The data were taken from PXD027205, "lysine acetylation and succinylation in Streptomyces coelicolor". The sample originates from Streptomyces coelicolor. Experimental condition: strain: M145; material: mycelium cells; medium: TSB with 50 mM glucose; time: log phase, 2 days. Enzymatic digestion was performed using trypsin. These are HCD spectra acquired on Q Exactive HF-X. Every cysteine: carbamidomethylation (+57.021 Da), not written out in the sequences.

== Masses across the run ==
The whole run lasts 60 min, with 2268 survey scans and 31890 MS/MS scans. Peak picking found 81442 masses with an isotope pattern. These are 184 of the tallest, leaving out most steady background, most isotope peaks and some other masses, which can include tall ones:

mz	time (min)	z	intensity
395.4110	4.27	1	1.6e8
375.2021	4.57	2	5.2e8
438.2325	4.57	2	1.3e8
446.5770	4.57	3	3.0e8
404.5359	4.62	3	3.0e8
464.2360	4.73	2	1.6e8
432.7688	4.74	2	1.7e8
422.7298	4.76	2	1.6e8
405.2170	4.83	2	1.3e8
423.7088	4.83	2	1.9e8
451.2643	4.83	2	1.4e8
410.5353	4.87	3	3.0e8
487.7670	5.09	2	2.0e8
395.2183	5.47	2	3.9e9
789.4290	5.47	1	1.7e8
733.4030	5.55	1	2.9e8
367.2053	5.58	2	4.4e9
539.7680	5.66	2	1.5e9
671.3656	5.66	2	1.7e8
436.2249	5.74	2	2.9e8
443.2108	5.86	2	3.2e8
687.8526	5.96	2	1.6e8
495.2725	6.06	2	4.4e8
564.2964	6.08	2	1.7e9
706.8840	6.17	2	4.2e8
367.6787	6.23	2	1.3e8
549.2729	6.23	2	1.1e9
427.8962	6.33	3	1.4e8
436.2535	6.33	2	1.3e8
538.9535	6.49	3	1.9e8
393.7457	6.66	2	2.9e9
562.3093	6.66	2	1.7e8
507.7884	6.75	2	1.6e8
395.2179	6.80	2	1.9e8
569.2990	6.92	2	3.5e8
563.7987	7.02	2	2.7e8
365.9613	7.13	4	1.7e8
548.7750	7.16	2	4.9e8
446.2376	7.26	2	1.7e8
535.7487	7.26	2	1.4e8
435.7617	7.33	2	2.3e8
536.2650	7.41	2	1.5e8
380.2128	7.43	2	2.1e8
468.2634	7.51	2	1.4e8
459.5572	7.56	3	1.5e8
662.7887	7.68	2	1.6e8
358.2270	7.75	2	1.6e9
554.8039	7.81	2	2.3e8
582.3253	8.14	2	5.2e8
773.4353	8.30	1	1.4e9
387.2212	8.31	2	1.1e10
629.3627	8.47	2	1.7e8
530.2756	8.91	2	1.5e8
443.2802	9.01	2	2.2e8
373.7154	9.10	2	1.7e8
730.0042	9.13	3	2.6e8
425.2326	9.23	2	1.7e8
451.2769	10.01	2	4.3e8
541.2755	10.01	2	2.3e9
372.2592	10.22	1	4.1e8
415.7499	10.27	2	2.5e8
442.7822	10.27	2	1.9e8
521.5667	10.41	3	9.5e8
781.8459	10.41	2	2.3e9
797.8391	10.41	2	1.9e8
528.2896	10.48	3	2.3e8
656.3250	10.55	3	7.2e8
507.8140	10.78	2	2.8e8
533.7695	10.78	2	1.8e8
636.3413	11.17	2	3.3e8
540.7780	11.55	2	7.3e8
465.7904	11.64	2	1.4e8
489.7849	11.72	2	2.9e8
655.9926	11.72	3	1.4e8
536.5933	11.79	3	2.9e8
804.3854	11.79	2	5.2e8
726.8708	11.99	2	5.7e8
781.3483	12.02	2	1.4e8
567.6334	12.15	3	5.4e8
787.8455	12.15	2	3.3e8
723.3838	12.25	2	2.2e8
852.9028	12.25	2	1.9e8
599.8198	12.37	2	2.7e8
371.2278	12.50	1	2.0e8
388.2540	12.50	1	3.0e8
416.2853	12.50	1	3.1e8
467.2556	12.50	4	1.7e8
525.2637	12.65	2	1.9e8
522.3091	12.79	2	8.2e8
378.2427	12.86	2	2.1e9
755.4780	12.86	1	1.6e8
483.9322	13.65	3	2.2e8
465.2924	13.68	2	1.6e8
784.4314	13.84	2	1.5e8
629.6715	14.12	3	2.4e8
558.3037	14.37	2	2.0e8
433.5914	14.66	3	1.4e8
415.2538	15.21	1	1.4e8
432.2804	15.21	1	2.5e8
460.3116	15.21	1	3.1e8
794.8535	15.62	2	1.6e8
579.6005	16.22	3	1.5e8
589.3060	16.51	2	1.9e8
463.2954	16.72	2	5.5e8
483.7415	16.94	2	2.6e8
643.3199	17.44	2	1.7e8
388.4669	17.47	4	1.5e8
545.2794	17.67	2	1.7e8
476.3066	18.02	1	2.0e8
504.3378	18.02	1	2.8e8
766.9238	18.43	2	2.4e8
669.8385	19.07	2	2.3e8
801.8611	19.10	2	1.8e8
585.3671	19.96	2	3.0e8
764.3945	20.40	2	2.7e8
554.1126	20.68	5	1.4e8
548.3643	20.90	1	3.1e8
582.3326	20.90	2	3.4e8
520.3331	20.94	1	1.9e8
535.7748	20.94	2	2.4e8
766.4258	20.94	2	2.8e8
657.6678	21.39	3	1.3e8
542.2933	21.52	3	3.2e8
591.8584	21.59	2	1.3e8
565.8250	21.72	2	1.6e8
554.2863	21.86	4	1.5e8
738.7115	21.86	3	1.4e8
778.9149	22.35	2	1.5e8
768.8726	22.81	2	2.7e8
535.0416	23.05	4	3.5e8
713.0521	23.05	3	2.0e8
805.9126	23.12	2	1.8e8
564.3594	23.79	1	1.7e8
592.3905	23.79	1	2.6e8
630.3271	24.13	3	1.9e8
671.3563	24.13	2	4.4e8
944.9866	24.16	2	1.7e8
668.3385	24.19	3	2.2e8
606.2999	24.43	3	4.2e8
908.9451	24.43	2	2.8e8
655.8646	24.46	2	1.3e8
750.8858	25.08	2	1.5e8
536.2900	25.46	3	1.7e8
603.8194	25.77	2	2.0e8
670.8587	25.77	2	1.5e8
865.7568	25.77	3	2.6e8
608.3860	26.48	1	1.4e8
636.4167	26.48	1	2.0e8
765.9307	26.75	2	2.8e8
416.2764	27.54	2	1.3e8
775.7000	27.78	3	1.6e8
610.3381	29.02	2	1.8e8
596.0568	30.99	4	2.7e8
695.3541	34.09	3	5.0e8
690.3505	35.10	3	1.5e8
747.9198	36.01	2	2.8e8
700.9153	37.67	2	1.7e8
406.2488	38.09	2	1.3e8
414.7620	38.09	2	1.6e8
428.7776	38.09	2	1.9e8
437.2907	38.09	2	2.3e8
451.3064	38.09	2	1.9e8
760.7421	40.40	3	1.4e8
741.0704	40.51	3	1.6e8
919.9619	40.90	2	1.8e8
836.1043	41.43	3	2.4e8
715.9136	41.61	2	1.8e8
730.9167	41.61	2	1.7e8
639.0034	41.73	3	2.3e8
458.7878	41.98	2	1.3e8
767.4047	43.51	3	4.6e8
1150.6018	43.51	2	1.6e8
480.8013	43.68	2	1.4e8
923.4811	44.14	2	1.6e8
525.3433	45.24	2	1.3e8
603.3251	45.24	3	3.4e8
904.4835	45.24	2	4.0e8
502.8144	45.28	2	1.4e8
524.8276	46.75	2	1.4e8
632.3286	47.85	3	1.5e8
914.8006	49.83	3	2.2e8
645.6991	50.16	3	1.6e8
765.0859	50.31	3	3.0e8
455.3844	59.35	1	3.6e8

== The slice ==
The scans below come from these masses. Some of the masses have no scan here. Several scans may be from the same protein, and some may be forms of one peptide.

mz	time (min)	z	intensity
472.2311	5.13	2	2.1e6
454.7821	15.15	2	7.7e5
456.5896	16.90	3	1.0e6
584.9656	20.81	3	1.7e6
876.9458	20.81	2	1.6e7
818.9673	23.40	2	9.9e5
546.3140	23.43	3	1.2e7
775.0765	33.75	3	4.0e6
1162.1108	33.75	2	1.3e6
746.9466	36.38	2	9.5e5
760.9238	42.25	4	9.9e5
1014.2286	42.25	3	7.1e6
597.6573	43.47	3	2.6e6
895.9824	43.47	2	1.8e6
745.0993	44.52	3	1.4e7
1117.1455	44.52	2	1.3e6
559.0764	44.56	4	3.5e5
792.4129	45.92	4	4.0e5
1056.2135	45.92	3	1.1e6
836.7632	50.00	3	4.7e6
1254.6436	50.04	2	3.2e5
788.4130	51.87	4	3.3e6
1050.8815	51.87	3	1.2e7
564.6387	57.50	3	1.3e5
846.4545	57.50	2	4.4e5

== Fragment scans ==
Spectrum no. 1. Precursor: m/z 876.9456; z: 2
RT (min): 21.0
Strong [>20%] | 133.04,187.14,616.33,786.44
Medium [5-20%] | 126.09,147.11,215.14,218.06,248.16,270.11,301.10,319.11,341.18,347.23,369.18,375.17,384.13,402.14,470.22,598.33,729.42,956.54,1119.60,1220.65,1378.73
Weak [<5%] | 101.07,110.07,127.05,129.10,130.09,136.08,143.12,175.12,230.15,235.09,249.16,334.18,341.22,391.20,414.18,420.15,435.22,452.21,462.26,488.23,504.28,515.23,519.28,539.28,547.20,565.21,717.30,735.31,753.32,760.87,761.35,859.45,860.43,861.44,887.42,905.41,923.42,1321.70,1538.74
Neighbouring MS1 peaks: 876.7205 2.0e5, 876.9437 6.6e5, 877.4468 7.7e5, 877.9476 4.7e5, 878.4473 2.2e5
Peak annotations: 147.11 y1; 248.16 y2; 347.23 y3; 462.26 y4; 519.28 y5; 616.33 y6; 729.42 y7; 786.44 y8; 956.54 y9; 1119.60 y10; 1220.65 y11; 1321.70 y12; 1378.73 y13; 1538.74 y14; 215.14 b2; 375.17 b3; 129.10 y1-H2O; 130.09 y1-NH3; 230.15 y2-H2O; 760.87 y14-H2O++; 414.18 b4-H2O; 515.23 b5-H2O; 187.14 a2; 218.06 internal-CG; 270.11 internal-PGD; 301.10 internal-CGT-H2O; 319.11 internal-CGT; 334.18 internal-YK(+42.01); 341.22 internal-K(+42.01)GL; 369.18 internal-PGDV; 391.20 internal-YK(+42.01)G; 435.22 internal-TYK(+42.01); 470.22 internal-PGDVT; 504.28 internal-YK(+42.01)GL; 126.09 immonium K(ac)-NH3; 133.04 immonium C(cam); 136.08 immonium Y; 143.12 immonium K(ac)
Candidate sequences:
* TICGTTYK(+42.01)GLPGDVTK, 99%
Source protein: Pyruvate kinase (pyk2, Q9L299)

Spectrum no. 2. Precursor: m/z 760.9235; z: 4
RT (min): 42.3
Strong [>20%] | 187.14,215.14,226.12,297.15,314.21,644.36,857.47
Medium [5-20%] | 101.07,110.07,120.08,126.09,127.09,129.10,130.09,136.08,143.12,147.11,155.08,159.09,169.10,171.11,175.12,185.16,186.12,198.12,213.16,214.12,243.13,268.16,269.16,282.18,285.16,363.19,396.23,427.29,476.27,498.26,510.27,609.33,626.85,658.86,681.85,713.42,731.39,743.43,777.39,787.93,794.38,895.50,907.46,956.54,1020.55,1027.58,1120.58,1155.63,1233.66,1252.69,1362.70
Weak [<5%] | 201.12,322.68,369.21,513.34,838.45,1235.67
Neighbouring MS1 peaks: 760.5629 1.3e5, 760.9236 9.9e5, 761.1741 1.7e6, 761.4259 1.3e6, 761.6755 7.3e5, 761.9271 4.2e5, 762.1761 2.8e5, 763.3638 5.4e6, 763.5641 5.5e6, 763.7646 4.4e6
Peak annotations: 147.11 y1; 363.19 y3; 476.27 y4; 644.36 y6; 322.68 y6++; 743.43 y7; 857.47 y8; 956.54 y9; 1027.58 y10; 1155.63 y12; 1252.69 y13; 626.85 y13++; 215.14 b2; 314.21 b3; 427.29 b4; 838.45 b16++; 129.10 y1-H2O; 130.09 y1-NH3; 187.14 a2; 127.09 internal-PG-CO; 155.08 internal-PG; 169.10 internal-PA; 171.11 internal-GI; 185.16 internal-IV-CO; 186.12 internal-VN-CO; 201.12 internal-IS; 213.16 internal-IV; 214.12 internal-VN; 226.12 internal-PGA; 243.13 internal-IE; 268.16 internal-LPG; 282.18 internal-PAL; 285.16 internal-GIN; 297.15 internal-PGAA; 369.21 internal-PALS; 396.23 internal-PGAAV; 498.26 internal-PALSE; 510.27 internal-PGAAVN; 110.07 immonium H; 126.09 immonium K(ac)-NH3; 143.12 immonium K(ac)
Candidate sequences:
* TIVIEGGVISDHK(+42.01)GINLPGAAVNVPALSEK, 90%
Source protein: Pyruvate kinase (pyk2, Q9L299)

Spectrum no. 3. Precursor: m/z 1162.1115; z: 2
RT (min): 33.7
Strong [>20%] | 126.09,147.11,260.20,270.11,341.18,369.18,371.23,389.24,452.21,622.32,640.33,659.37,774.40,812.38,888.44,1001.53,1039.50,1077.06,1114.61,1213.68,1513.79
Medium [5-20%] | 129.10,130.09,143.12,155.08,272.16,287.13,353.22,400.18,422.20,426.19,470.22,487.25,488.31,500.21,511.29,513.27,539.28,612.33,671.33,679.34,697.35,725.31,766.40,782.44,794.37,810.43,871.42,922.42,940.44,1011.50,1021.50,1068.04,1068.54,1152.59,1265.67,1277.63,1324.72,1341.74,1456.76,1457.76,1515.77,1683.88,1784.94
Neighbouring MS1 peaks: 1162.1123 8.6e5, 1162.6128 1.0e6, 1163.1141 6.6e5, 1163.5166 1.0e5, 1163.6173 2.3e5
Peak annotations: 147.11 y1; 260.20 y2; 389.24 y3; 488.31 y4; 659.37 y6; 774.40 y7; 888.44 y8; 1001.53 y9; 1114.61 y10; 1213.68 y11; 1341.74 y12; 1456.76 y13; 1513.79 y14; 1683.88 y15; 1784.94 y16; 1077.06 y20++; 539.28 b6; 640.33 b7; 810.43 b8; 129.10 y1-H2O; 130.09 y1-NH3; 371.23 y3-H2O; 871.42 y8-NH3; 1324.72 y12-NH3; 1068.54 y20-NH3++; 422.20 b5-H2O; 622.32 b7-H2O; 143.12 a2; 511.29 a6; 612.33 a7; 782.44 a8; 155.08 internal-PG; 270.11 internal-PGD; 272.16 internal-TK(+42.01); 369.18 internal-PGDV; 400.18 internal-GDQV; 470.22 internal-PGDVT; 126.09 immonium K(ac)-NH3; 1457.76 y13 isotope
Candidate sequences:
* GLPGDVTK(+42.01)GDQVLINDGNVELK, 99%
Source protein: Pyruvate kinase (pyk2, Q9L299)

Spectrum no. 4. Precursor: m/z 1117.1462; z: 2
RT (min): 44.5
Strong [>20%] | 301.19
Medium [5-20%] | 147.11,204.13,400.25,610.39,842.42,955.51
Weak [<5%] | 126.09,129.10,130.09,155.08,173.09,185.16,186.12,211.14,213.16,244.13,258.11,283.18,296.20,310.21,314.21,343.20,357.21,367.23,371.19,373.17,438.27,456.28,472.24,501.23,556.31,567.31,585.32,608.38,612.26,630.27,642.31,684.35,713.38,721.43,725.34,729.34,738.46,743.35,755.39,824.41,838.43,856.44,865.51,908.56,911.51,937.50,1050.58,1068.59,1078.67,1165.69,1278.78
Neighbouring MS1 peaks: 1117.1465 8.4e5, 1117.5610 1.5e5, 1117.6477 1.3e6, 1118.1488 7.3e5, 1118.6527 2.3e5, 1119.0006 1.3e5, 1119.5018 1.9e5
Peak annotations: 147.11 y1; 204.13 y2; 301.19 y3; 400.25 y4; 610.39 y6; 908.56 y9; 1078.67 y10; 1165.69 y11; 1278.78 y12; 213.16 b2; 314.21 b3; 456.28 b5; 585.32 b6; 713.38 b7; 842.42 b8; 955.51 b9; 1068.59 b10; 129.10 y1-H2O; 130.09 y1-NH3; 186.12 y2-H2O; 283.18 y3-H2O; 721.43 y7-NH3; 296.20 b3-H2O; 367.23 b4-H2O; 438.27 b5-H2O; 567.31 b6-H2O; 824.41 b8-H2O; 937.50 b9-H2O; 1050.58 b10-H2O; 185.16 a2; 155.08 internal-PG; 173.09 internal-TA; 211.14 internal-PL; 244.13 internal-TAA; 258.11 internal-EQ; 310.21 internal-PLV; 343.20 internal-VTAA; 371.19 internal-QEL; 373.17 internal-TAAE; 126.09 immonium K(ac)-NH3
Candidate sequences:
* IVTAAEQELLSK(+42.01)GLQPLVPGK, 99%
Source protein: Pyruvate kinase (pyk2, Q9L299)

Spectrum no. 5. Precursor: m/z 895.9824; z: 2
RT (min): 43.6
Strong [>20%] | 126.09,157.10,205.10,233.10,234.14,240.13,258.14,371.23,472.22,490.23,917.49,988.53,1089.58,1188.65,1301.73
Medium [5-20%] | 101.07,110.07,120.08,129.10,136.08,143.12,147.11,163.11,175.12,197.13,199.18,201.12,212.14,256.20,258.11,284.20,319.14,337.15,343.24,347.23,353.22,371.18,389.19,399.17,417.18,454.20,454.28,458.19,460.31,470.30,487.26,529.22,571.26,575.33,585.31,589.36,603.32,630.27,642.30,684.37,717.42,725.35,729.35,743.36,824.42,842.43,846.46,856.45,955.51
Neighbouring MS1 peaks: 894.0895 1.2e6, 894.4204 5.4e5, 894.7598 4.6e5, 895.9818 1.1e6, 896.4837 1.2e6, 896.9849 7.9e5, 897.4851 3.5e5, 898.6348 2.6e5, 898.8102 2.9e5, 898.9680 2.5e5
Peak annotations: 147.11 y1; 234.14 y2; 347.23 y3; 460.31 y4; 717.42 y6; 846.46 y7; 917.49 y8; 988.53 y9; 1089.58 y10; 1188.65 y11; 1301.73 y12; 233.10 b2; 490.23 b4; 603.32 b5; 129.10 y1-H2O; 472.22 b4-H2O; 585.31 b5-H2O; 684.37 b6-H2O; 205.10 a2; 575.33 a5; 201.12 internal-VT; 240.13 internal-SK(+42.01)-H2O; 256.20 internal-K(+42.01)I-CO; 258.11 internal-EQ; 258.14 internal-SK(+42.01); 284.20 internal-K(+42.01)I; 353.22 internal-SK(+42.01)I-H2O; 371.23 internal-SK(+42.01)I; 389.19 internal-MSK(+42.01); 458.19 internal-AEQE; 101.07 immonium Q; 126.09 immonium K(ac)-NH3; 143.12 immonium K(ac)
Candidate sequences:
* TMSK(+42.01)IVTAAEQELLSK, 99%
Source protein: Pyruvate kinase (pyk2, Q9L299)

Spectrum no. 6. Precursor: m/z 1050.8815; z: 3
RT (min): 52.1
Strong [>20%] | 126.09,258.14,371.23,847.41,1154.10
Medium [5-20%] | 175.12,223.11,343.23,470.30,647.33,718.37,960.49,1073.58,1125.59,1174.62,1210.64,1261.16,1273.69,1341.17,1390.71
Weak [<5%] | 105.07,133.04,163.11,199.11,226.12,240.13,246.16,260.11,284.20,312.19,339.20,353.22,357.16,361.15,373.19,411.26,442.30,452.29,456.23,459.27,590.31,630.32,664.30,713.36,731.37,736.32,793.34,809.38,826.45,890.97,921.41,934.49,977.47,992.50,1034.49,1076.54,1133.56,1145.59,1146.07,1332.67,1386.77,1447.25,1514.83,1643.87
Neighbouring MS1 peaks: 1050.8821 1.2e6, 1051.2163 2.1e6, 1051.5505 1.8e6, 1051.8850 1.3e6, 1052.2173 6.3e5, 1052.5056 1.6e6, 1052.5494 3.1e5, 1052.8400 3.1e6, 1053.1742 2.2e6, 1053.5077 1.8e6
Peak annotations: 175.12 y1; 246.16 y2; 459.27 y4; 590.31 y5; 647.33 y6; 718.37 y7; 847.41 y8; 960.49 y9; 1073.58 y10; 1174.62 y11; 1273.69 y12; 1386.77 y13; 1514.83 y14; 1643.87 y15; 890.97 y16++; 934.49 y17++; 1125.59 y21++; 1154.10 y22++; 1210.64 y23++; 1261.16 y24++; 1341.17 y25++; 1390.71 y26++; 1447.25 y27++; 258.14 b2; 371.23 b3; 470.30 b4; 630.32 b5; 731.37 b6; 1145.59 y22-NH3++; 1332.67 y25-NH3++; 240.13 b2-H2O; 353.22 b3-H2O; 452.29 b4-H2O; 713.36 b6-H2O; 826.45 b7-H2O; 343.23 a3; 442.30 a4; 226.12 internal-GPA; 260.11 internal-VC; 284.20 internal-K(+42.01)I; 339.20 internal-LGPA; 361.15 internal-VCT; 373.19 internal-IVC; 126.09 immonium K(ac)-NH3; 133.04 immonium C(cam)
Candidate sequences:
* SK(+42.01)IVCTLGPAVDSHEQLVTLIEAGMNVAR, 99%
Source protein: Pyruvate kinase (pyk2, Q9L299)

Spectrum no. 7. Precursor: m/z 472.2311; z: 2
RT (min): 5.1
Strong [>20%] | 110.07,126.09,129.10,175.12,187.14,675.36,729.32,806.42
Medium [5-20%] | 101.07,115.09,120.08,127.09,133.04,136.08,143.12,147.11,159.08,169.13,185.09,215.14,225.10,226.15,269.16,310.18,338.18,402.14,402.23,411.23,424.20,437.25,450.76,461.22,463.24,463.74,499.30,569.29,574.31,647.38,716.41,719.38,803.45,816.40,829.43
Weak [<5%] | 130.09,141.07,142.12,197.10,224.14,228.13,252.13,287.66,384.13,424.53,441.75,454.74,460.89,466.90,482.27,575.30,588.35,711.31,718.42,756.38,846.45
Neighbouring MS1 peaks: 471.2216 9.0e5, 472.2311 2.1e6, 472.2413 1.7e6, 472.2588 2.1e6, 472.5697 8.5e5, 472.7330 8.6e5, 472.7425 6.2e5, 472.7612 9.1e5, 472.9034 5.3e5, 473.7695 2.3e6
Against scan 1, the neutral mass is about 809.43 Da lighter. The peaks in common include scan 1's b2 and y1. Moved by the same mass: that scan's y10 to 310.18 (y2 here), y11 to 411.23 (y3 here), y13 to 569.29 (y5 here), y14 to 729.32 (y6 here).
Peak annotations: 147.11 y1; 310.18 y2; 411.23 y3; 569.29 y5; 729.32 y6; 215.14 b2; 129.10 y1-H2O; 130.09 y1-NH3; 711.31 y6-H2O; 187.14 a2; 133.04 immonium C(cam); 136.08 immonium Y
Candidate sequences:
* TICGTTYK, 98%
Source protein: Pyruvate kinase (pyk2, Q9L299)

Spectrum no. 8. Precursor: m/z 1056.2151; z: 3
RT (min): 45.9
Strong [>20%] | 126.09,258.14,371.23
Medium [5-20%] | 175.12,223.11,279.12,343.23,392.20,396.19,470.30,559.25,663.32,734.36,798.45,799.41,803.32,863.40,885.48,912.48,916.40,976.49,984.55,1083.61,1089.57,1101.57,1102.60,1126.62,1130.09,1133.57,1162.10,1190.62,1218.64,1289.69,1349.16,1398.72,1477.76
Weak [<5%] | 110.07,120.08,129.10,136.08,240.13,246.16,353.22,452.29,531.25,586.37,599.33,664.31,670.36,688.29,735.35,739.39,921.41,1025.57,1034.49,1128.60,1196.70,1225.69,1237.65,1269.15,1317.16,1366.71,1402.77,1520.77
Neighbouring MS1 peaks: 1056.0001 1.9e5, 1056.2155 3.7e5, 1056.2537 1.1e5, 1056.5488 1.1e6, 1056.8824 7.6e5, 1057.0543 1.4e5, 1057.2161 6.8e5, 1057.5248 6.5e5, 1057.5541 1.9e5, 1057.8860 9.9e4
Relative to scan 6, this peptide measures about 16.00 Da heavier. Recurring here: that scan's b2, b3, b4, y1 and y2. Moved by the same mass: scan 6's y6 to 663.32, y7 to 734.36, y8 to 863.40, y9 to 976.49, y10 to 1089.57.
Peak annotations: 175.12 y1; 246.16 y2; 663.32 y6; 734.36 y7; 863.40 y8; 976.49 y9; 1089.57 y10; 1190.62 y11; 1289.69 y12; 1402.77 y13; 1133.57 y21++; 1162.10 y22++; 1218.64 y23++; 1269.15 y24++; 1349.16 y25++; 258.14 b2; 371.23 b3; 470.30 b4; 599.33 y6-CH4SO; 670.36 y7-CH4SO; 799.41 y8-CH4SO; 912.48 y9-CH4SO; 1025.57 y10-CH4SO; 1126.62 y11-CH4SO; 1225.69 y12-CH4SO; 1101.57 y21-CH4SO++; 1130.09 y22-CH4SO++; 1317.16 y25-CH4SO++; 240.13 b2-H2O; 353.22 b3-H2O; 452.29 b4-H2O; 343.23 a3; 110.07 immonium H; 126.09 immonium K(ac)-NH3
Candidate sequences:
* SK(+42.01)IVCTLGPAVDSHEQLVTLIEAGM(+15.99)NVAR, 99%
Source protein: Pyruvate kinase (pyk2, Q9L299)

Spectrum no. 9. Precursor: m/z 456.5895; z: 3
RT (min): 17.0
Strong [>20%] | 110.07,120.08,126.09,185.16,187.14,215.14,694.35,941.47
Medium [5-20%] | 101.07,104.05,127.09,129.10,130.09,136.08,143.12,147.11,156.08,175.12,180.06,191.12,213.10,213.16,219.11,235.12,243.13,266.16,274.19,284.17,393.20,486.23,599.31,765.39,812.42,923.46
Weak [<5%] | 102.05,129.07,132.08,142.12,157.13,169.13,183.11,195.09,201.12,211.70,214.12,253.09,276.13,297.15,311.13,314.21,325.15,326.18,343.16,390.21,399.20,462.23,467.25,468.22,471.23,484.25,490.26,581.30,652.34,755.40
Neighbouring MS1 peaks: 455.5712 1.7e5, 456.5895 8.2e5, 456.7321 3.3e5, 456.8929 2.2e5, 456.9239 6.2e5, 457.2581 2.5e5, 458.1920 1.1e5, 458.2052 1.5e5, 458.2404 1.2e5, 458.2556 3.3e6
Relative to scan 2, this peptide measures about 1672.92 Da lighter. Recurring here: that scan's b2, b3 and y1.
Peak annotations: 147.11 y1; 284.17 y2; 399.20 y3; 486.23 y4; 599.31 y5; 755.40 y7; 812.42 y8; 941.47 y9; 215.14 b2; 314.21 b3; 129.10 y1-H2O; 130.09 y1-NH3; 266.16 y2-H2O; 468.22 y4-H2O; 581.30 y5-H2O; 923.46 y9-H2O; 462.23 y9-H2O++; 187.14 a2; 183.11 internal-IS-H2O; 185.16 internal-IV-CO; 201.12 internal-IS; 213.16 internal-IV; 214.12 internal-GGV; 243.13 internal-IE; 253.09 internal-DH; 343.16 internal-EGGV; 102.05 immonium E; 110.07 immonium H
Candidate sequences:
* TIVIEGGVISDHK, 99%
Source protein: Pyruvate kinase (pyk2, Q9L299)

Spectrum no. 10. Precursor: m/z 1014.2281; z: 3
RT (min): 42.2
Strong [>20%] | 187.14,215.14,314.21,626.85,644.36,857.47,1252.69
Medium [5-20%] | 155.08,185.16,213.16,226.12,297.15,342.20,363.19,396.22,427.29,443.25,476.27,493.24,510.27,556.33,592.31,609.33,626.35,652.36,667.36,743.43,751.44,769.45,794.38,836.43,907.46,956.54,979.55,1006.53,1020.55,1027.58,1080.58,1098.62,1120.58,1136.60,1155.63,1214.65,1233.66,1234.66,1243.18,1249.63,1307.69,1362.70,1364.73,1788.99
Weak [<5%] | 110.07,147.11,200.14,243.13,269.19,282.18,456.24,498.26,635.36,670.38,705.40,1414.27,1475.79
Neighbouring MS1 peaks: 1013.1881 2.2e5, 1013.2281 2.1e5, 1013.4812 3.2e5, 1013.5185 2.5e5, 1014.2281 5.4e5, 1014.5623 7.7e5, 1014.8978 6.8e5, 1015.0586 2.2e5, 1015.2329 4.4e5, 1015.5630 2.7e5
Same neutral mass as scan 2, in a different charge state and at about the same time. Recurring here: that scan's y6, y7, y8, y9, y10, y12, y13 and y13++.
Peak annotations: 147.11 y1; 363.19 y3; 476.27 y4; 644.36 y6; 743.43 y7; 857.47 y8; 956.54 y9; 1027.58 y10; 1155.63 y12; 1252.69 y13; 626.85 y13++; 1214.65 y24++; 1243.18 y25++; 1307.69 y26++; 215.14 b2; 314.21 b3; 427.29 b4; 556.33 b5; 670.38 b7; 769.45 b8; 1788.99 b17; 626.35 y6-H2O; 652.36 b7-H2O; 751.44 b8-H2O; 187.14 a2; 155.08 internal-PG; 185.16 internal-IV-CO; 213.16 internal-IV; 226.12 internal-PGA; 243.13 internal-IE; 282.18 internal-PAL; 297.15 internal-PGAA; 342.20 internal-VIE; 396.22 internal-PGAAV; 498.26 internal-PALSE; 510.27 internal-PGAAVN; 110.07 immonium H
Candidate sequences:
* TIVIEGGVISDHK(+42.01)GINLPGAAVNVPALSEK, 99%
Source protein: Pyruvate kinase (pyk2, Q9L299)

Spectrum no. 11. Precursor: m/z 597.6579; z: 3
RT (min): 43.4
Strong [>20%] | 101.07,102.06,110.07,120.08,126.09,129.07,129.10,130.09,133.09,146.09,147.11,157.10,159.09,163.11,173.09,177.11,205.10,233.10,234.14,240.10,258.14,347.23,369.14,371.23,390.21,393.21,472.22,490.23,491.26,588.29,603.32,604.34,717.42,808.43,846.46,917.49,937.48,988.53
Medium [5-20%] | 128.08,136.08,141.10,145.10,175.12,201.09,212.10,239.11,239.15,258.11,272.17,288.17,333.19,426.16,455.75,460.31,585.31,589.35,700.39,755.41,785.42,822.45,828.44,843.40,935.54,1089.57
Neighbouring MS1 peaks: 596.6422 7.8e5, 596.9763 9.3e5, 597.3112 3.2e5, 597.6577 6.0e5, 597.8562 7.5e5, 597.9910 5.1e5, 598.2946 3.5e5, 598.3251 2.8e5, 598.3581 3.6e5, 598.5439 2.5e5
The same neutral mass as scan 5, in a different charge state and at about the same time. Recurring here: that scan's y2, y3, y4, y6, y7, y8, y9 and y10.
Peak annotations: 147.11 y1; 234.14 y2; 347.23 y3; 460.31 y4; 589.35 y5; 717.42 y6; 846.46 y7; 917.49 y8; 988.53 y9; 1089.57 y10; 233.10 b2; 490.23 b4; 603.32 b5; 129.10 y1-H2O; 130.09 y1-NH3; 700.39 y6-NH3; 828.44 y7-H2O; 472.22 b4-H2O; 585.31 b5-H2O; 785.42 b7-H2O; 393.21 b7-H2O++; 205.10 a2; 371.23 internal-SK(+42.01)I; 101.07 immonium Q; 102.06 immonium E; 126.09 immonium K(ac)-NH3
Candidate sequences:
* TMSK(+42.01)IVTAAEQELLSK, 99%
Source protein: Pyruvate kinase (pyk2, Q9L299)

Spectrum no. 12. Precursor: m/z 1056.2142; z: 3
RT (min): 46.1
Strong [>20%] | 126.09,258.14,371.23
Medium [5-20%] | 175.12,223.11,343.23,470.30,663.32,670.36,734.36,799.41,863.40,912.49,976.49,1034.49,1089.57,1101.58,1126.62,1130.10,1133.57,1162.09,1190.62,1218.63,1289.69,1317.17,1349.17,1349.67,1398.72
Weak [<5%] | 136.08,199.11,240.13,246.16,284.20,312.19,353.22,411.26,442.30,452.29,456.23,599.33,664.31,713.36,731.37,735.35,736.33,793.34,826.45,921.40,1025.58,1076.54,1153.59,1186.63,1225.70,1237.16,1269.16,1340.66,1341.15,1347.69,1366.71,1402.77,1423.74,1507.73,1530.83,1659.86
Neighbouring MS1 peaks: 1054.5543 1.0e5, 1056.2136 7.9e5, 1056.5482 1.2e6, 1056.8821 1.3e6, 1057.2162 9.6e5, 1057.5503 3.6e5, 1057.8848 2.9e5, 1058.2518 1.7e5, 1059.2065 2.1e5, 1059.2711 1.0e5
The same precursor as scan 8 and at about the same time. Recurring here: that scan's y11, y12, y13, y21++, y22++, y23++, y24++ and y25++.
Peak annotations: 175.12 y1; 246.16 y2; 663.32 y6; 734.36 y7; 863.40 y8; 976.49 y9; 1089.57 y10; 1190.62 y11; 1289.69 y12; 1402.77 y13; 1530.83 y14; 1659.86 y15; 1133.57 y21++; 1162.09 y22++; 1218.63 y23++; 1269.16 y24++; 1349.17 y25++; 1398.72 y26++; 258.14 b2; 371.23 b3; 470.30 b4; 731.37 b6; 599.33 y6-CH4SO; 670.36 y7-CH4SO; 799.41 y8-CH4SO; 912.49 y9-CH4SO; 1025.58 y10-CH4SO; 1126.62 y11-CH4SO; 1225.70 y12-CH4SO; 1076.54 y20-NH3++; 1101.58 y21-CH4SO++; 1130.10 y22-CH4SO++; 1186.63 y23-CH4SO++; 1237.16 y24-CH4SO++; 1317.17 y25-CH4SO++; 1340.66 y25-NH3++; 1366.71 y26-CH4SO++; 240.13 b2-H2O; 353.22 b3-H2O; 452.29 b4-H2O; 713.36 b6-H2O; 826.45 b7-H2O; 343.23 a3; 442.30 a4; 284.20 internal-K(+42.01)I; 126.09 immonium K(ac)-NH3; 1349.67 y25++ isotope
Candidate sequences:
* SK(+42.01)IVCTLGPAVDSHEQLVTLIEAGM(+15.99)NVAR, 99%
Source protein: Pyruvate kinase (pyk2, Q9L299)

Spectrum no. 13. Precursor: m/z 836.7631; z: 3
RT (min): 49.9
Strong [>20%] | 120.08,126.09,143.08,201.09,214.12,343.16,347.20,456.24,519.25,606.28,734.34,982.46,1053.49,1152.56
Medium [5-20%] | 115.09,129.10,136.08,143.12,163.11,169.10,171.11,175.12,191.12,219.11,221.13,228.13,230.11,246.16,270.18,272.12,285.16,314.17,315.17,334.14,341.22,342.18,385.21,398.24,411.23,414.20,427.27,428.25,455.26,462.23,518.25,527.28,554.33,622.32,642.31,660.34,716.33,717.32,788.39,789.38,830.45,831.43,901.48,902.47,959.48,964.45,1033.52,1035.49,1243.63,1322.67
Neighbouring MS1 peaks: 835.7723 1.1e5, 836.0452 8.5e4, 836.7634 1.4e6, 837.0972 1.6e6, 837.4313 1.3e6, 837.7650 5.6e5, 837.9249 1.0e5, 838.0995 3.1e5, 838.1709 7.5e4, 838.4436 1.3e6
Peak annotations: 175.12 y1; 246.16 y2; 347.20 y3; 462.23 y4; 519.25 y5; 606.28 y6; 734.34 y7; 982.46 y9; 1053.49 y10; 1152.56 y11; 1322.67 y13; 143.08 b2; 214.12 b3; 343.16 b4; 456.24 b5; 527.28 b6; 642.31 b7; 789.38 b8; 902.47 b9; 959.48 b10; 1243.63 b13; 622.32 b13++; 716.33 y7-H2O; 717.32 y7-NH3; 964.45 y9-H2O; 1035.49 y10-H2O; 115.09 a2; 315.17 a4; 428.25 a5; 171.11 internal-LG; 191.12 internal-AF-CO; 201.09 internal-AE; 219.11 internal-AF; 228.13 internal-GK(+42.01); 230.11 internal-TQ; 270.18 internal-GLV; 272.12 internal-AAE; 285.16 internal-GGK(+42.01); 314.17 internal-AEI; 334.14 internal-ADF; 341.22 internal-K(+42.01)GL; 342.18 internal-GGK(+42.01)G; 385.21 internal-AAEI; 398.24 internal-LGGK(+42.01); 120.08 immonium F; 126.09 immonium K(ac)-NH3; 143.12 immonium K(ac)
Candidate sequences:
* AAAEIADFLGGK(+42.01)GLVAFTQSGDTAR, 99%
Source protein: Pyruvate kinase (pyk2, Q9L299)

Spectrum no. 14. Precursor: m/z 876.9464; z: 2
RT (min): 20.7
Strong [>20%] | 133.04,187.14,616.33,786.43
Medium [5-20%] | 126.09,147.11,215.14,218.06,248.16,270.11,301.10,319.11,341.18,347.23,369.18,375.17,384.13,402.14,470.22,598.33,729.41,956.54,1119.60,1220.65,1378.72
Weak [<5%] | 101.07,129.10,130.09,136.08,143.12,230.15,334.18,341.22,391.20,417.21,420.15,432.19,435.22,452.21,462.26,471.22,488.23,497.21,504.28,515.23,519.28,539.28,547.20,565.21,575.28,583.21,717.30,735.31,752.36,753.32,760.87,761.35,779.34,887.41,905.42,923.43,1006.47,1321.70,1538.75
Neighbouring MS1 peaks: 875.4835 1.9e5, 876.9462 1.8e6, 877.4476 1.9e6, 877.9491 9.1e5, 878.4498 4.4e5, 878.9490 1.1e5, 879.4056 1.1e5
The same precursor as scan 1 and at about the same time. Shared peaks include that scan's y7, y8, y9, y10, y11, y12, y13 and y14.
Peak annotations: 147.11 y1; 248.16 y2; 347.23 y3; 462.26 y4; 519.28 y5; 616.33 y6; 729.41 y7; 786.43 y8; 956.54 y9; 1119.60 y10; 1220.65 y11; 1321.70 y12; 1378.72 y13; 1538.75 y14; 215.14 b2; 375.17 b3; 432.19 b4; 129.10 y1-H2O; 130.09 y1-NH3; 230.15 y2-H2O; 760.87 y14-H2O++; 515.23 b5-H2O; 779.34 b7-H2O; 1006.47 b9-H2O; 187.14 a2; 218.06 internal-CG; 270.11 internal-PGD; 301.10 internal-CGT-H2O; 319.11 internal-CGT; 334.18 internal-YK(+42.01); 341.22 internal-K(+42.01)GL; 369.18 internal-PGDV; 391.20 internal-YK(+42.01)G; 417.21 internal-TYK(+42.01)-H2O; 420.15 internal-CGTT; 435.22 internal-TYK(+42.01); 470.22 internal-PGDVT; 504.28 internal-YK(+42.01)GL; 126.09 immonium K(ac)-NH3; 133.04 immonium C(cam); 136.08 immonium Y; 143.12 immonium K(ac)
Candidate sequences:
* TICGTTYK(+42.01)GLPGDVTK, 99%
Source protein: Pyruvate kinase (pyk2, Q9L299)

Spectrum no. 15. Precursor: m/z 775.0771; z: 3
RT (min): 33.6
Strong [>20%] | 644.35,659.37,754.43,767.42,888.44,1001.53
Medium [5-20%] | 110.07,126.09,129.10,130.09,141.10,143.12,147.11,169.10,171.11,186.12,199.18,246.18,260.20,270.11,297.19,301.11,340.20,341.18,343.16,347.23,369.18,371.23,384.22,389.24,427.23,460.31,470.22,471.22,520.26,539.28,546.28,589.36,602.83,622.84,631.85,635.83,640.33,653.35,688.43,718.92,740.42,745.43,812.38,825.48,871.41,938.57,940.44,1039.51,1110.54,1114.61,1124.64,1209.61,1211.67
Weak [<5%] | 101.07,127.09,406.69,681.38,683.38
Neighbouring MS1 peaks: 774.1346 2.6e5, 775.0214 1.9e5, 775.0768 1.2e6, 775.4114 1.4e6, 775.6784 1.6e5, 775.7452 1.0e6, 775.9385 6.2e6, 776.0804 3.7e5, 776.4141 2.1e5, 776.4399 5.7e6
The same neutral mass as scan 3, at another charge and at about the same time. Shared peaks include that scan's b7, y1, y2, y3, y6, y8, y9 and y10.
Peak annotations: 147.11 y1; 260.20 y2; 389.24 y3; 659.37 y6; 888.44 y8; 1001.53 y9; 1114.61 y10; 171.11 b2; 539.28 b6; 640.33 b7; 1110.54 b11; 1209.61 b12; 129.10 y1-H2O; 130.09 y1-NH3; 371.23 y3-H2O; 871.41 y8-NH3; 143.12 a2; 270.11 internal-PGD; 301.11 internal-GDQ; 343.16 internal-K(+42.01)GD; 369.18 internal-PGDV; 470.22 internal-PGDVT; 471.22 internal-K(+42.01)GDQ; 101.07 immonium Q; 126.09 immonium K(ac)-NH3
Candidate sequences:
* GLPGDVTK(+42.01)GDQVLINDGNVELK, 99%
Source protein: Pyruvate kinase (pyk2, Q9L299)

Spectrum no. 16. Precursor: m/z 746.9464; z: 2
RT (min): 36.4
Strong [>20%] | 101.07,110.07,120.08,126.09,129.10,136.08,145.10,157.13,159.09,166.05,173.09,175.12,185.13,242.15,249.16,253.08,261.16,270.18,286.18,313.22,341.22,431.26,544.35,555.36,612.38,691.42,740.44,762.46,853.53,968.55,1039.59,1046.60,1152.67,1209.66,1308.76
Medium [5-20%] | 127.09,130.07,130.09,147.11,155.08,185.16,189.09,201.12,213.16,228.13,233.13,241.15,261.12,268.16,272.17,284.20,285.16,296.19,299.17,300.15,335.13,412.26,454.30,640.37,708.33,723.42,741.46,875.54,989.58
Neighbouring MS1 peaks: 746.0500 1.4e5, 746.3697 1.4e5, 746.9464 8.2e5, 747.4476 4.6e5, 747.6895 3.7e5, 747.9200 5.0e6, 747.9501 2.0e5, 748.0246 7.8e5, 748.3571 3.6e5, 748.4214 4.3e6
Peak annotations: 175.12 y1; 555.36 y4; 612.38 y5; 740.44 y6; 853.53 y7; 968.55 y8; 1039.59 y9; 1152.67 y10; 1308.76 y12; 185.13 b2; 242.15 b3; 341.22 b4; 454.30 b5; 640.37 b7; 157.13 a2; 313.22 a4; 127.09 internal-GP-CO; 155.08 internal-GP; 185.16 internal-VL-CO; 213.16 internal-VL; 268.16 internal-PK(+42.01); 270.18 internal-IGV; 284.20 internal-K(+42.01)I; 299.17 internal-LQG; 300.15 internal-LAD; 101.07 immonium Q; 126.09 immonium K(ac)-NH3
Candidate sequences:
* AIGVLADLQGPK(+42.01)IR, 99%
Source protein: Pyruvate kinase (pyk2, Q9L299)

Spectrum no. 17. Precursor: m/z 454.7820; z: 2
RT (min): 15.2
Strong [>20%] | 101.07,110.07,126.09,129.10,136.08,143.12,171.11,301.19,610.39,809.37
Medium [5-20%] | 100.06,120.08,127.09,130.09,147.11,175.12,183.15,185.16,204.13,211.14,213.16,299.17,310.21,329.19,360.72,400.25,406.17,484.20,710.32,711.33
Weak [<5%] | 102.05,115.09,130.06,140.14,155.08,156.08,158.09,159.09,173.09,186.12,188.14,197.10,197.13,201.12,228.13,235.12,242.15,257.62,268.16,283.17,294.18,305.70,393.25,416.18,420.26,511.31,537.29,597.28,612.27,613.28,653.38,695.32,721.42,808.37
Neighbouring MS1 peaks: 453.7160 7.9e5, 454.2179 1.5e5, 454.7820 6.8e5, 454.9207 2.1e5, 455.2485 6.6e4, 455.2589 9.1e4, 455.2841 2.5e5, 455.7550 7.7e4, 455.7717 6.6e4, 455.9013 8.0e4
Compared with scan 4, this peptide measures about 1324.73 Da lighter. The peaks in common include scan 4's y1, y2, y3, y4 and y6.
Peak annotations: 147.11 y1; 204.13 y2; 301.19 y3; 400.25 y4; 610.39 y6; 305.70 y6++; 171.11 b2; 299.17 b3; 129.10 y1-H2O; 130.09 y1-NH3; 186.12 y2-H2O; 283.17 y3-H2O; 721.42 y7-NH3; 143.12 a2; 310.21 internal-PLV; 101.07 immonium Q
Candidate sequences:
* GLQPLVPGK, 99%
Source protein: Pyruvate kinase (pyk2, Q9L299)

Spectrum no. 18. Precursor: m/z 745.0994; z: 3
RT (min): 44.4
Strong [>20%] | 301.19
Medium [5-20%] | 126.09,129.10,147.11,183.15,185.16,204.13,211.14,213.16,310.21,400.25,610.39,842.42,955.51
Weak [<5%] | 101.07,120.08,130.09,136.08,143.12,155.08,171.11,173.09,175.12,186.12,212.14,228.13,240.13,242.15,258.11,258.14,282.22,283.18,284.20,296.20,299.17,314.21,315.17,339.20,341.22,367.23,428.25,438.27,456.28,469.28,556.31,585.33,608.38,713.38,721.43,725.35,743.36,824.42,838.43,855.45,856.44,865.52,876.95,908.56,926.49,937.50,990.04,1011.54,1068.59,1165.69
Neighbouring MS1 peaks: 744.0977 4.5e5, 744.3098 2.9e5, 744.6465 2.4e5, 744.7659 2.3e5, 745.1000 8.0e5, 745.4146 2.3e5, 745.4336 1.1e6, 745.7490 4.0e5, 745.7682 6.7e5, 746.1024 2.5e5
Same neutral mass as scan 4, in a different charge state and at about the same time. Recurring here: scan 4's b10, y1, y2, y3, y4, y6, y9 and y11.
Peak annotations: 147.11 y1; 204.13 y2; 301.19 y3; 400.25 y4; 610.39 y6; 908.56 y9; 1165.69 y11; 213.16 b2; 314.21 b3; 456.28 b5; 585.33 b6; 713.38 b7; 842.42 b8; 955.51 b9; 1068.59 b10; 129.10 y1-H2O; 130.09 y1-NH3; 186.12 y2-H2O; 283.18 y3-H2O; 721.43 y7-NH3; 296.20 b3-H2O; 367.23 b4-H2O; 438.27 b5-H2O; 824.42 b8-H2O; 937.50 b9-H2O; 185.16 a2; 155.08 internal-PG; 171.11 internal-GL; 173.09 internal-TA; 183.15 internal-PL-CO; 211.14 internal-PL; 228.13 internal-K(+42.01)G; 240.13 internal-SK(+42.01)-H2O; 242.15 internal-LQ; 258.11 internal-EQ; 258.14 internal-SK(+42.01); 299.17 internal-GLQ; 310.21 internal-PLV; 315.17 internal-SK(+42.01)G; 339.20 internal-LQP; 341.22 internal-K(+42.01)GL; 469.28 internal-K(+42.01)GLQ; 101.07 immonium Q; 126.09 immonium K(ac)-NH3; 143.12 immonium K(ac)
Candidate sequences:
* IVTAAEQELLSK(+42.01)GLQPLVPGK, 99%
Source protein: Pyruvate kinase (pyk2, Q9L299)

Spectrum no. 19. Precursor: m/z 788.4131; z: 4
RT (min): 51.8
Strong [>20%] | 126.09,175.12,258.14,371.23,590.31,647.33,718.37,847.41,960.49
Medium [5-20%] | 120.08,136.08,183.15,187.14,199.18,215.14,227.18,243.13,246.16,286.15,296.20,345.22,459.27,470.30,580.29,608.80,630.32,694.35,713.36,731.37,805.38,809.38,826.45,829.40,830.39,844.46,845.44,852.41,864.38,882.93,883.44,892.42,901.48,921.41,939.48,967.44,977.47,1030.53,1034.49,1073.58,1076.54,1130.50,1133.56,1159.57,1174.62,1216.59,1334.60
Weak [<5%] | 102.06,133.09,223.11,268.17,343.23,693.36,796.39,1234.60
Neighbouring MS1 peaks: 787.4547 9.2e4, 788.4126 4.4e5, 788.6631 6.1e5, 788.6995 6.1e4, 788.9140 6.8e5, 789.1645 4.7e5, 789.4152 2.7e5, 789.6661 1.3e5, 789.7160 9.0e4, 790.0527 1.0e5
Same neutral mass as scan 6, in a different charge state and at about the same time. The peaks in common include scan 6's y4, y5, y6, y7, y8, y9, y10 and y11.
Peak annotations: 175.12 y1; 246.16 y2; 345.22 y3; 459.27 y4; 590.31 y5; 647.33 y6; 718.37 y7; 847.41 y8; 960.49 y9; 1073.58 y10; 1174.62 y11; 258.14 b2; 371.23 b3; 470.30 b4; 630.32 b5; 731.37 b6; 844.46 b7; 901.48 b8; 882.93 b16++; 939.48 b17++; 693.36 b19+++; 829.40 y8-H2O; 713.36 b6-H2O; 826.45 b7-H2O; 1030.53 b19-H2O++; 343.23 a3; 187.14 internal-TL-CO; 199.18 internal-LI-CO; 215.14 internal-TL; 227.18 internal-LI; 243.13 internal-IE; 268.17 internal-LGP; 102.06 immonium E; 126.09 immonium K(ac)-NH3
Candidate sequences:
* SK(+42.01)IVCTLGPAVDSHEQLVTLIEAGMNVAR, 98%
Source protein: Pyruvate kinase (pyk2, Q9L299)

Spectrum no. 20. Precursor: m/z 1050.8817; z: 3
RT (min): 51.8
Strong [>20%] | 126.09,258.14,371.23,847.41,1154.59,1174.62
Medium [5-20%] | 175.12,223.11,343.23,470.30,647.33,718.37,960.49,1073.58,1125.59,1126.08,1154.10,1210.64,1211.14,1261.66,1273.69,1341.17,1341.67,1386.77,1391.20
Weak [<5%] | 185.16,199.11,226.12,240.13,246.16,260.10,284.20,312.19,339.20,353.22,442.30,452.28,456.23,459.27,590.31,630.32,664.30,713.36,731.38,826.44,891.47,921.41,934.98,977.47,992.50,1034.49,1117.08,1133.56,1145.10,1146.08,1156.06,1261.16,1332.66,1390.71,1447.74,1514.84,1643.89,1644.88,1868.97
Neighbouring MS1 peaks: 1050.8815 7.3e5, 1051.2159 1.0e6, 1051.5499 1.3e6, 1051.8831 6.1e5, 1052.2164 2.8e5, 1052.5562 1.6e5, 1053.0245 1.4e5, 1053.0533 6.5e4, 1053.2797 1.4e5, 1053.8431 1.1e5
The same neutral mass as scan 19, at another charge and at about the same time. Shared peaks include that scan's y4, y5, y6, y7, y8, y9, y10 and y11.
Peak annotations: 175.12 y1; 246.16 y2; 459.27 y4; 590.31 y5; 647.33 y6; 718.37 y7; 847.41 y8; 960.49 y9; 1073.58 y10; 1174.62 y11; 1273.69 y12; 1386.77 y13; 1514.84 y14; 1643.89 y15; 1125.59 y21++; 1154.10 y22++; 1210.64 y23++; 1261.16 y24++; 1341.17 y25++; 1390.71 y26++; 258.14 b2; 371.23 b3; 470.30 b4; 630.32 b5; 731.38 b6; 1145.10 y22-H2O++; 1332.66 y25-NH3++; 240.13 b2-H2O; 353.22 b3-H2O; 452.28 b4-H2O; 713.36 b6-H2O; 826.44 b7-H2O; 343.23 a3; 442.30 a4; 226.12 internal-GPA; 260.10 internal-VC; 284.20 internal-K(+42.01)I; 339.20 internal-LGPA; 126.09 immonium K(ac)-NH3; 1126.08 y21++ isotope; 1341.67 y25++ isotope; 1391.20 y26++ isotope; 1644.88 y15 isotope
Candidate sequences:
* SK(+42.01)IVCTLGPAVDSHEQLVTLIEAGMNVAR, 99%
Source protein: Pyruvate kinase (pyk2, Q9L299)

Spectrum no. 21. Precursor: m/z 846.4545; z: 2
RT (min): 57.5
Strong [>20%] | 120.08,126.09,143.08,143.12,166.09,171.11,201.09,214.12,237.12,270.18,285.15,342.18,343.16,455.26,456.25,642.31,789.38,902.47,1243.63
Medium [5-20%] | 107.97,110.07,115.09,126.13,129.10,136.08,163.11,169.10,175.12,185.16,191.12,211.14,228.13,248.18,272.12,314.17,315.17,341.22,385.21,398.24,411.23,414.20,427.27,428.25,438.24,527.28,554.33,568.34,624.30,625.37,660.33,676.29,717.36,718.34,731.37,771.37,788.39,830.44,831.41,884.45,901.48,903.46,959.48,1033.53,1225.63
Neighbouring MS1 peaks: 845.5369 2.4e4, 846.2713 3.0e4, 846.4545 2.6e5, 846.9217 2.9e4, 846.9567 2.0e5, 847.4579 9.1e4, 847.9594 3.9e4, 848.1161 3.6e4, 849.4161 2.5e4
Relative to scan 13, the neutral mass is about 816.37 Da lighter. Shared peaks include scan 13's b4, b5, b6, b7, b8, b9, b10 and b13. Moved by the same mass: scan 13's y9 to 166.09 (y1 here), y10 to 237.12 (y2 here).
Peak annotations: 166.09 y1; 237.12 y2; 143.08 b2; 214.12 b3; 343.16 b4; 456.25 b5; 527.28 b6; 642.31 b7; 789.38 b8; 902.47 b9; 959.48 b10; 1243.63 b13; 438.24 b5-H2O; 624.30 b7-H2O; 771.37 b8-H2O; 884.45 b9-H2O; 1225.63 b13-H2O; 115.09 a2; 315.17 a4; 428.25 a5; 171.11 internal-LG; 201.09 internal-AE; 228.13 internal-GK(+42.01); 270.18 internal-GLV; 272.12 internal-AAE; 285.15 internal-GGK(+42.01); 314.17 internal-AEI; 341.22 internal-K(+42.01)GL; 342.18 internal-GGK(+42.01)G; 385.21 internal-AAEI; 398.24 internal-LGGK(+42.01); 120.08 immonium F; 126.09 immonium K(ac)-NH3; 143.12 immonium K(ac)
Candidate sequences:
* AAAEIADFLGGK(+42.01)GLVAF, 99%
Source protein: Pyruvate kinase (pyk2, Q9L299)

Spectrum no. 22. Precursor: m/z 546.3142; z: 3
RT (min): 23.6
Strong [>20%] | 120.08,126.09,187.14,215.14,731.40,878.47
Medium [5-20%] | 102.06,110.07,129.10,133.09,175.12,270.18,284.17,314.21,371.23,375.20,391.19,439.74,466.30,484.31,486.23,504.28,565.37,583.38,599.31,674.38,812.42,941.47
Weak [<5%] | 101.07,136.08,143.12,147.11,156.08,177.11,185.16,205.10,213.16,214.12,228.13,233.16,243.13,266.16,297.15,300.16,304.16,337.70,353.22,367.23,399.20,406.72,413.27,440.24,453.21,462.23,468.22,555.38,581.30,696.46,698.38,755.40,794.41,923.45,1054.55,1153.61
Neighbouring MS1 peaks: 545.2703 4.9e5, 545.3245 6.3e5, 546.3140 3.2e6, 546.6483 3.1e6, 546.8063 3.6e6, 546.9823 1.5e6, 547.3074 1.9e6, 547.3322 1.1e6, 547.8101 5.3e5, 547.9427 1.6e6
Against scan 9, the neutral mass is about 269.17 Da heavier. Recurring here: that scan's y1, y2, y3, y4, y5, y7, y8 and y9. Shifted by that mass: that scan's b2 to 484.31 (b4 here), b3 to 583.38 (b5 here).
Peak annotations: 147.11 y1; 284.17 y2; 399.20 y3; 486.23 y4; 599.31 y5; 300.16 y5++; 698.38 y6; 755.40 y7; 812.42 y8; 406.72 y8++; 941.47 y9; 1054.55 y10; 1153.61 y11; 270.18 b2; 371.23 b3; 484.31 b4; 583.38 b5; 696.46 b6; 129.10 y1-H2O; 266.16 y2-H2O; 468.22 y4-H2O; 581.30 y5-H2O; 794.41 y8-H2O; 923.45 y9-H2O; 462.23 y9-H2O++; 353.22 b3-H2O; 177.11 b3-H2O++; 466.30 b4-H2O; 565.37 b5-H2O; 555.38 a5; 214.12 internal-GGV; 314.21 internal-TIV; 453.21 internal-ISDH; 102.06 immonium E; 110.07 immonium H; 126.09 immonium K(ac)-NH3; 143.12 immonium K(ac)
Candidate sequences:
* VK(+42.01)TIVIEGGVISDHK, 98%
Source protein: Pyruvate kinase (pyk2, Q9L299)

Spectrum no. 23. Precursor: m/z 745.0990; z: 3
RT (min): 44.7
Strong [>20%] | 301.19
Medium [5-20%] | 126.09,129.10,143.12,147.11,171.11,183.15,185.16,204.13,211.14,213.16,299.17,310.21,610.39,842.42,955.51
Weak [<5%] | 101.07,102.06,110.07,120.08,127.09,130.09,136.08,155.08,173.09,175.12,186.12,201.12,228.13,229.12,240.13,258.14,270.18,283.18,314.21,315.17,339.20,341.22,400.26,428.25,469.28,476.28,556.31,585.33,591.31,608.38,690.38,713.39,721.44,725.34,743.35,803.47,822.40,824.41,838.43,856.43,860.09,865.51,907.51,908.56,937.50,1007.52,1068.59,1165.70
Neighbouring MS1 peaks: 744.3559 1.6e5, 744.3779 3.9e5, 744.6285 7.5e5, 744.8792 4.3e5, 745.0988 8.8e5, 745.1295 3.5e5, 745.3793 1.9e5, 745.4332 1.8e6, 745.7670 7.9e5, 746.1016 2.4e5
The same precursor as scan 18 and at about the same time. Shared peaks include that scan's b10, y1, y2, y3, y4, y6, y9 and y11.
Peak annotations: 147.11 y1; 204.13 y2; 301.19 y3; 400.26 y4; 610.39 y6; 908.56 y9; 1165.70 y11; 213.16 b2; 314.21 b3; 585.33 b6; 713.39 b7; 842.42 b8; 955.51 b9; 1068.59 b10; 129.10 y1-H2O; 130.09 y1-NH3; 186.12 y2-H2O; 283.18 y3-H2O; 824.41 b8-H2O; 937.50 b9-H2O; 185.16 a2; 127.09 internal-PG-CO; 155.08 internal-PG; 171.11 internal-GL; 173.09 internal-TA; 183.15 internal-PL-CO; 201.12 internal-VT; 211.14 internal-PL; 228.13 internal-K(+42.01)G; 240.13 internal-SK(+42.01)-H2O; 258.14 internal-SK(+42.01); 299.17 internal-GLQ; 310.21 internal-PLV; 315.17 internal-SK(+42.01)G; 339.20 internal-LQP; 341.22 internal-K(+42.01)GL; 428.25 internal-LSK(+42.01)G; 469.28 internal-K(+42.01)GLQ; 101.07 immonium Q; 102.06 immonium E; 126.09 immonium K(ac)-NH3; 143.12 immonium K(ac)
Candidate sequences:
* IVTAAEQELLSK(+42.01)GLQPLVPGK, 99%
Source protein: Pyruvate kinase (pyk2, Q9L299)

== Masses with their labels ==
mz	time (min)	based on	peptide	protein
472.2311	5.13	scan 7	TICGTTYK	pyk2
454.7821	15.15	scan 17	GLQPLVPGK	pyk2
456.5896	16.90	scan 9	TIVIEGGVISDHK	pyk2
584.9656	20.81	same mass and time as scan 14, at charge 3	TICGTTYK(+42.01)GLPGDVTK	pyk2
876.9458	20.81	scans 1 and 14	TICGTTYK(+42.01)GLPGDVTK	pyk2
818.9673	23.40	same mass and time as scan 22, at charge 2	VK(+42.01)TIVIEGGVISDHK	pyk2
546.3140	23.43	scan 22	VK(+42.01)TIVIEGGVISDHK	pyk2
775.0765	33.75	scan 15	GLPGDVTK(+42.01)GDQVLINDGNVELK	pyk2
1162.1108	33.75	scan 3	GLPGDVTK(+42.01)GDQVLINDGNVELK	pyk2
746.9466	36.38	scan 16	AIGVLADLQGPK(+42.01)IR	pyk2
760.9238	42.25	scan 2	TIVIEGGVISDHK(+42.01)GINLPGAAVNVPALSEK	pyk2
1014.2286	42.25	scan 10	TIVIEGGVISDHK(+42.01)GINLPGAAVNVPALSEK	pyk2
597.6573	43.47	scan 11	TMSK(+42.01)IVTAAEQELLSK	pyk2
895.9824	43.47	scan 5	TMSK(+42.01)IVTAAEQELLSK	pyk2
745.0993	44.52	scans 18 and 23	IVTAAEQELLSK(+42.01)GLQPLVPGK	pyk2
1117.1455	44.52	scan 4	IVTAAEQELLSK(+42.01)GLQPLVPGK	pyk2
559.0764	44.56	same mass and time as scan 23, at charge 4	IVTAAEQELLSK(+42.01)GLQPLVPGK	pyk2
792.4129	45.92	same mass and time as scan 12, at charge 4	SK(+42.01)IVCTLGPAVDSHEQLVTLIEAGM(+15.99)NVAR	pyk2
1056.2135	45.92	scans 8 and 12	SK(+42.01)IVCTLGPAVDSHEQLVTLIEAGM(+15.99)NVAR	pyk2
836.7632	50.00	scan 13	AAAEIADFLGGK(+42.01)GLVAFTQSGDTAR	pyk2
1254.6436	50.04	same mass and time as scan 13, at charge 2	AAAEIADFLGGK(+42.01)GLVAFTQSGDTAR	pyk2
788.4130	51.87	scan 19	SK(+42.01)IVCTLGPAVDSHEQLVTLIEAGMNVAR	pyk2
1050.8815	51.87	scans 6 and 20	SK(+42.01)IVCTLGPAVDSHEQLVTLIEAGMNVAR	pyk2
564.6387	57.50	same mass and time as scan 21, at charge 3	AAAEIADFLGGK(+42.01)GLVAF	pyk2
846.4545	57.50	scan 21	AAAEIADFLGGK(+42.01)GLVAF	pyk2

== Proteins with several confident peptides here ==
- Scans 1, 2, 3, 4, 5, 6, 7, 8, 9, 10, 11, 12, 13, 14, 15, 16, 17, 18, 19, 20, 21, 22 and 23: 13 peptides of Pyruvate kinase (pyk2, Q9L299). These scans cover residues 4-32, 60-73, 102-131, 140-171, 324-348 and 360-384 of its 476 residues.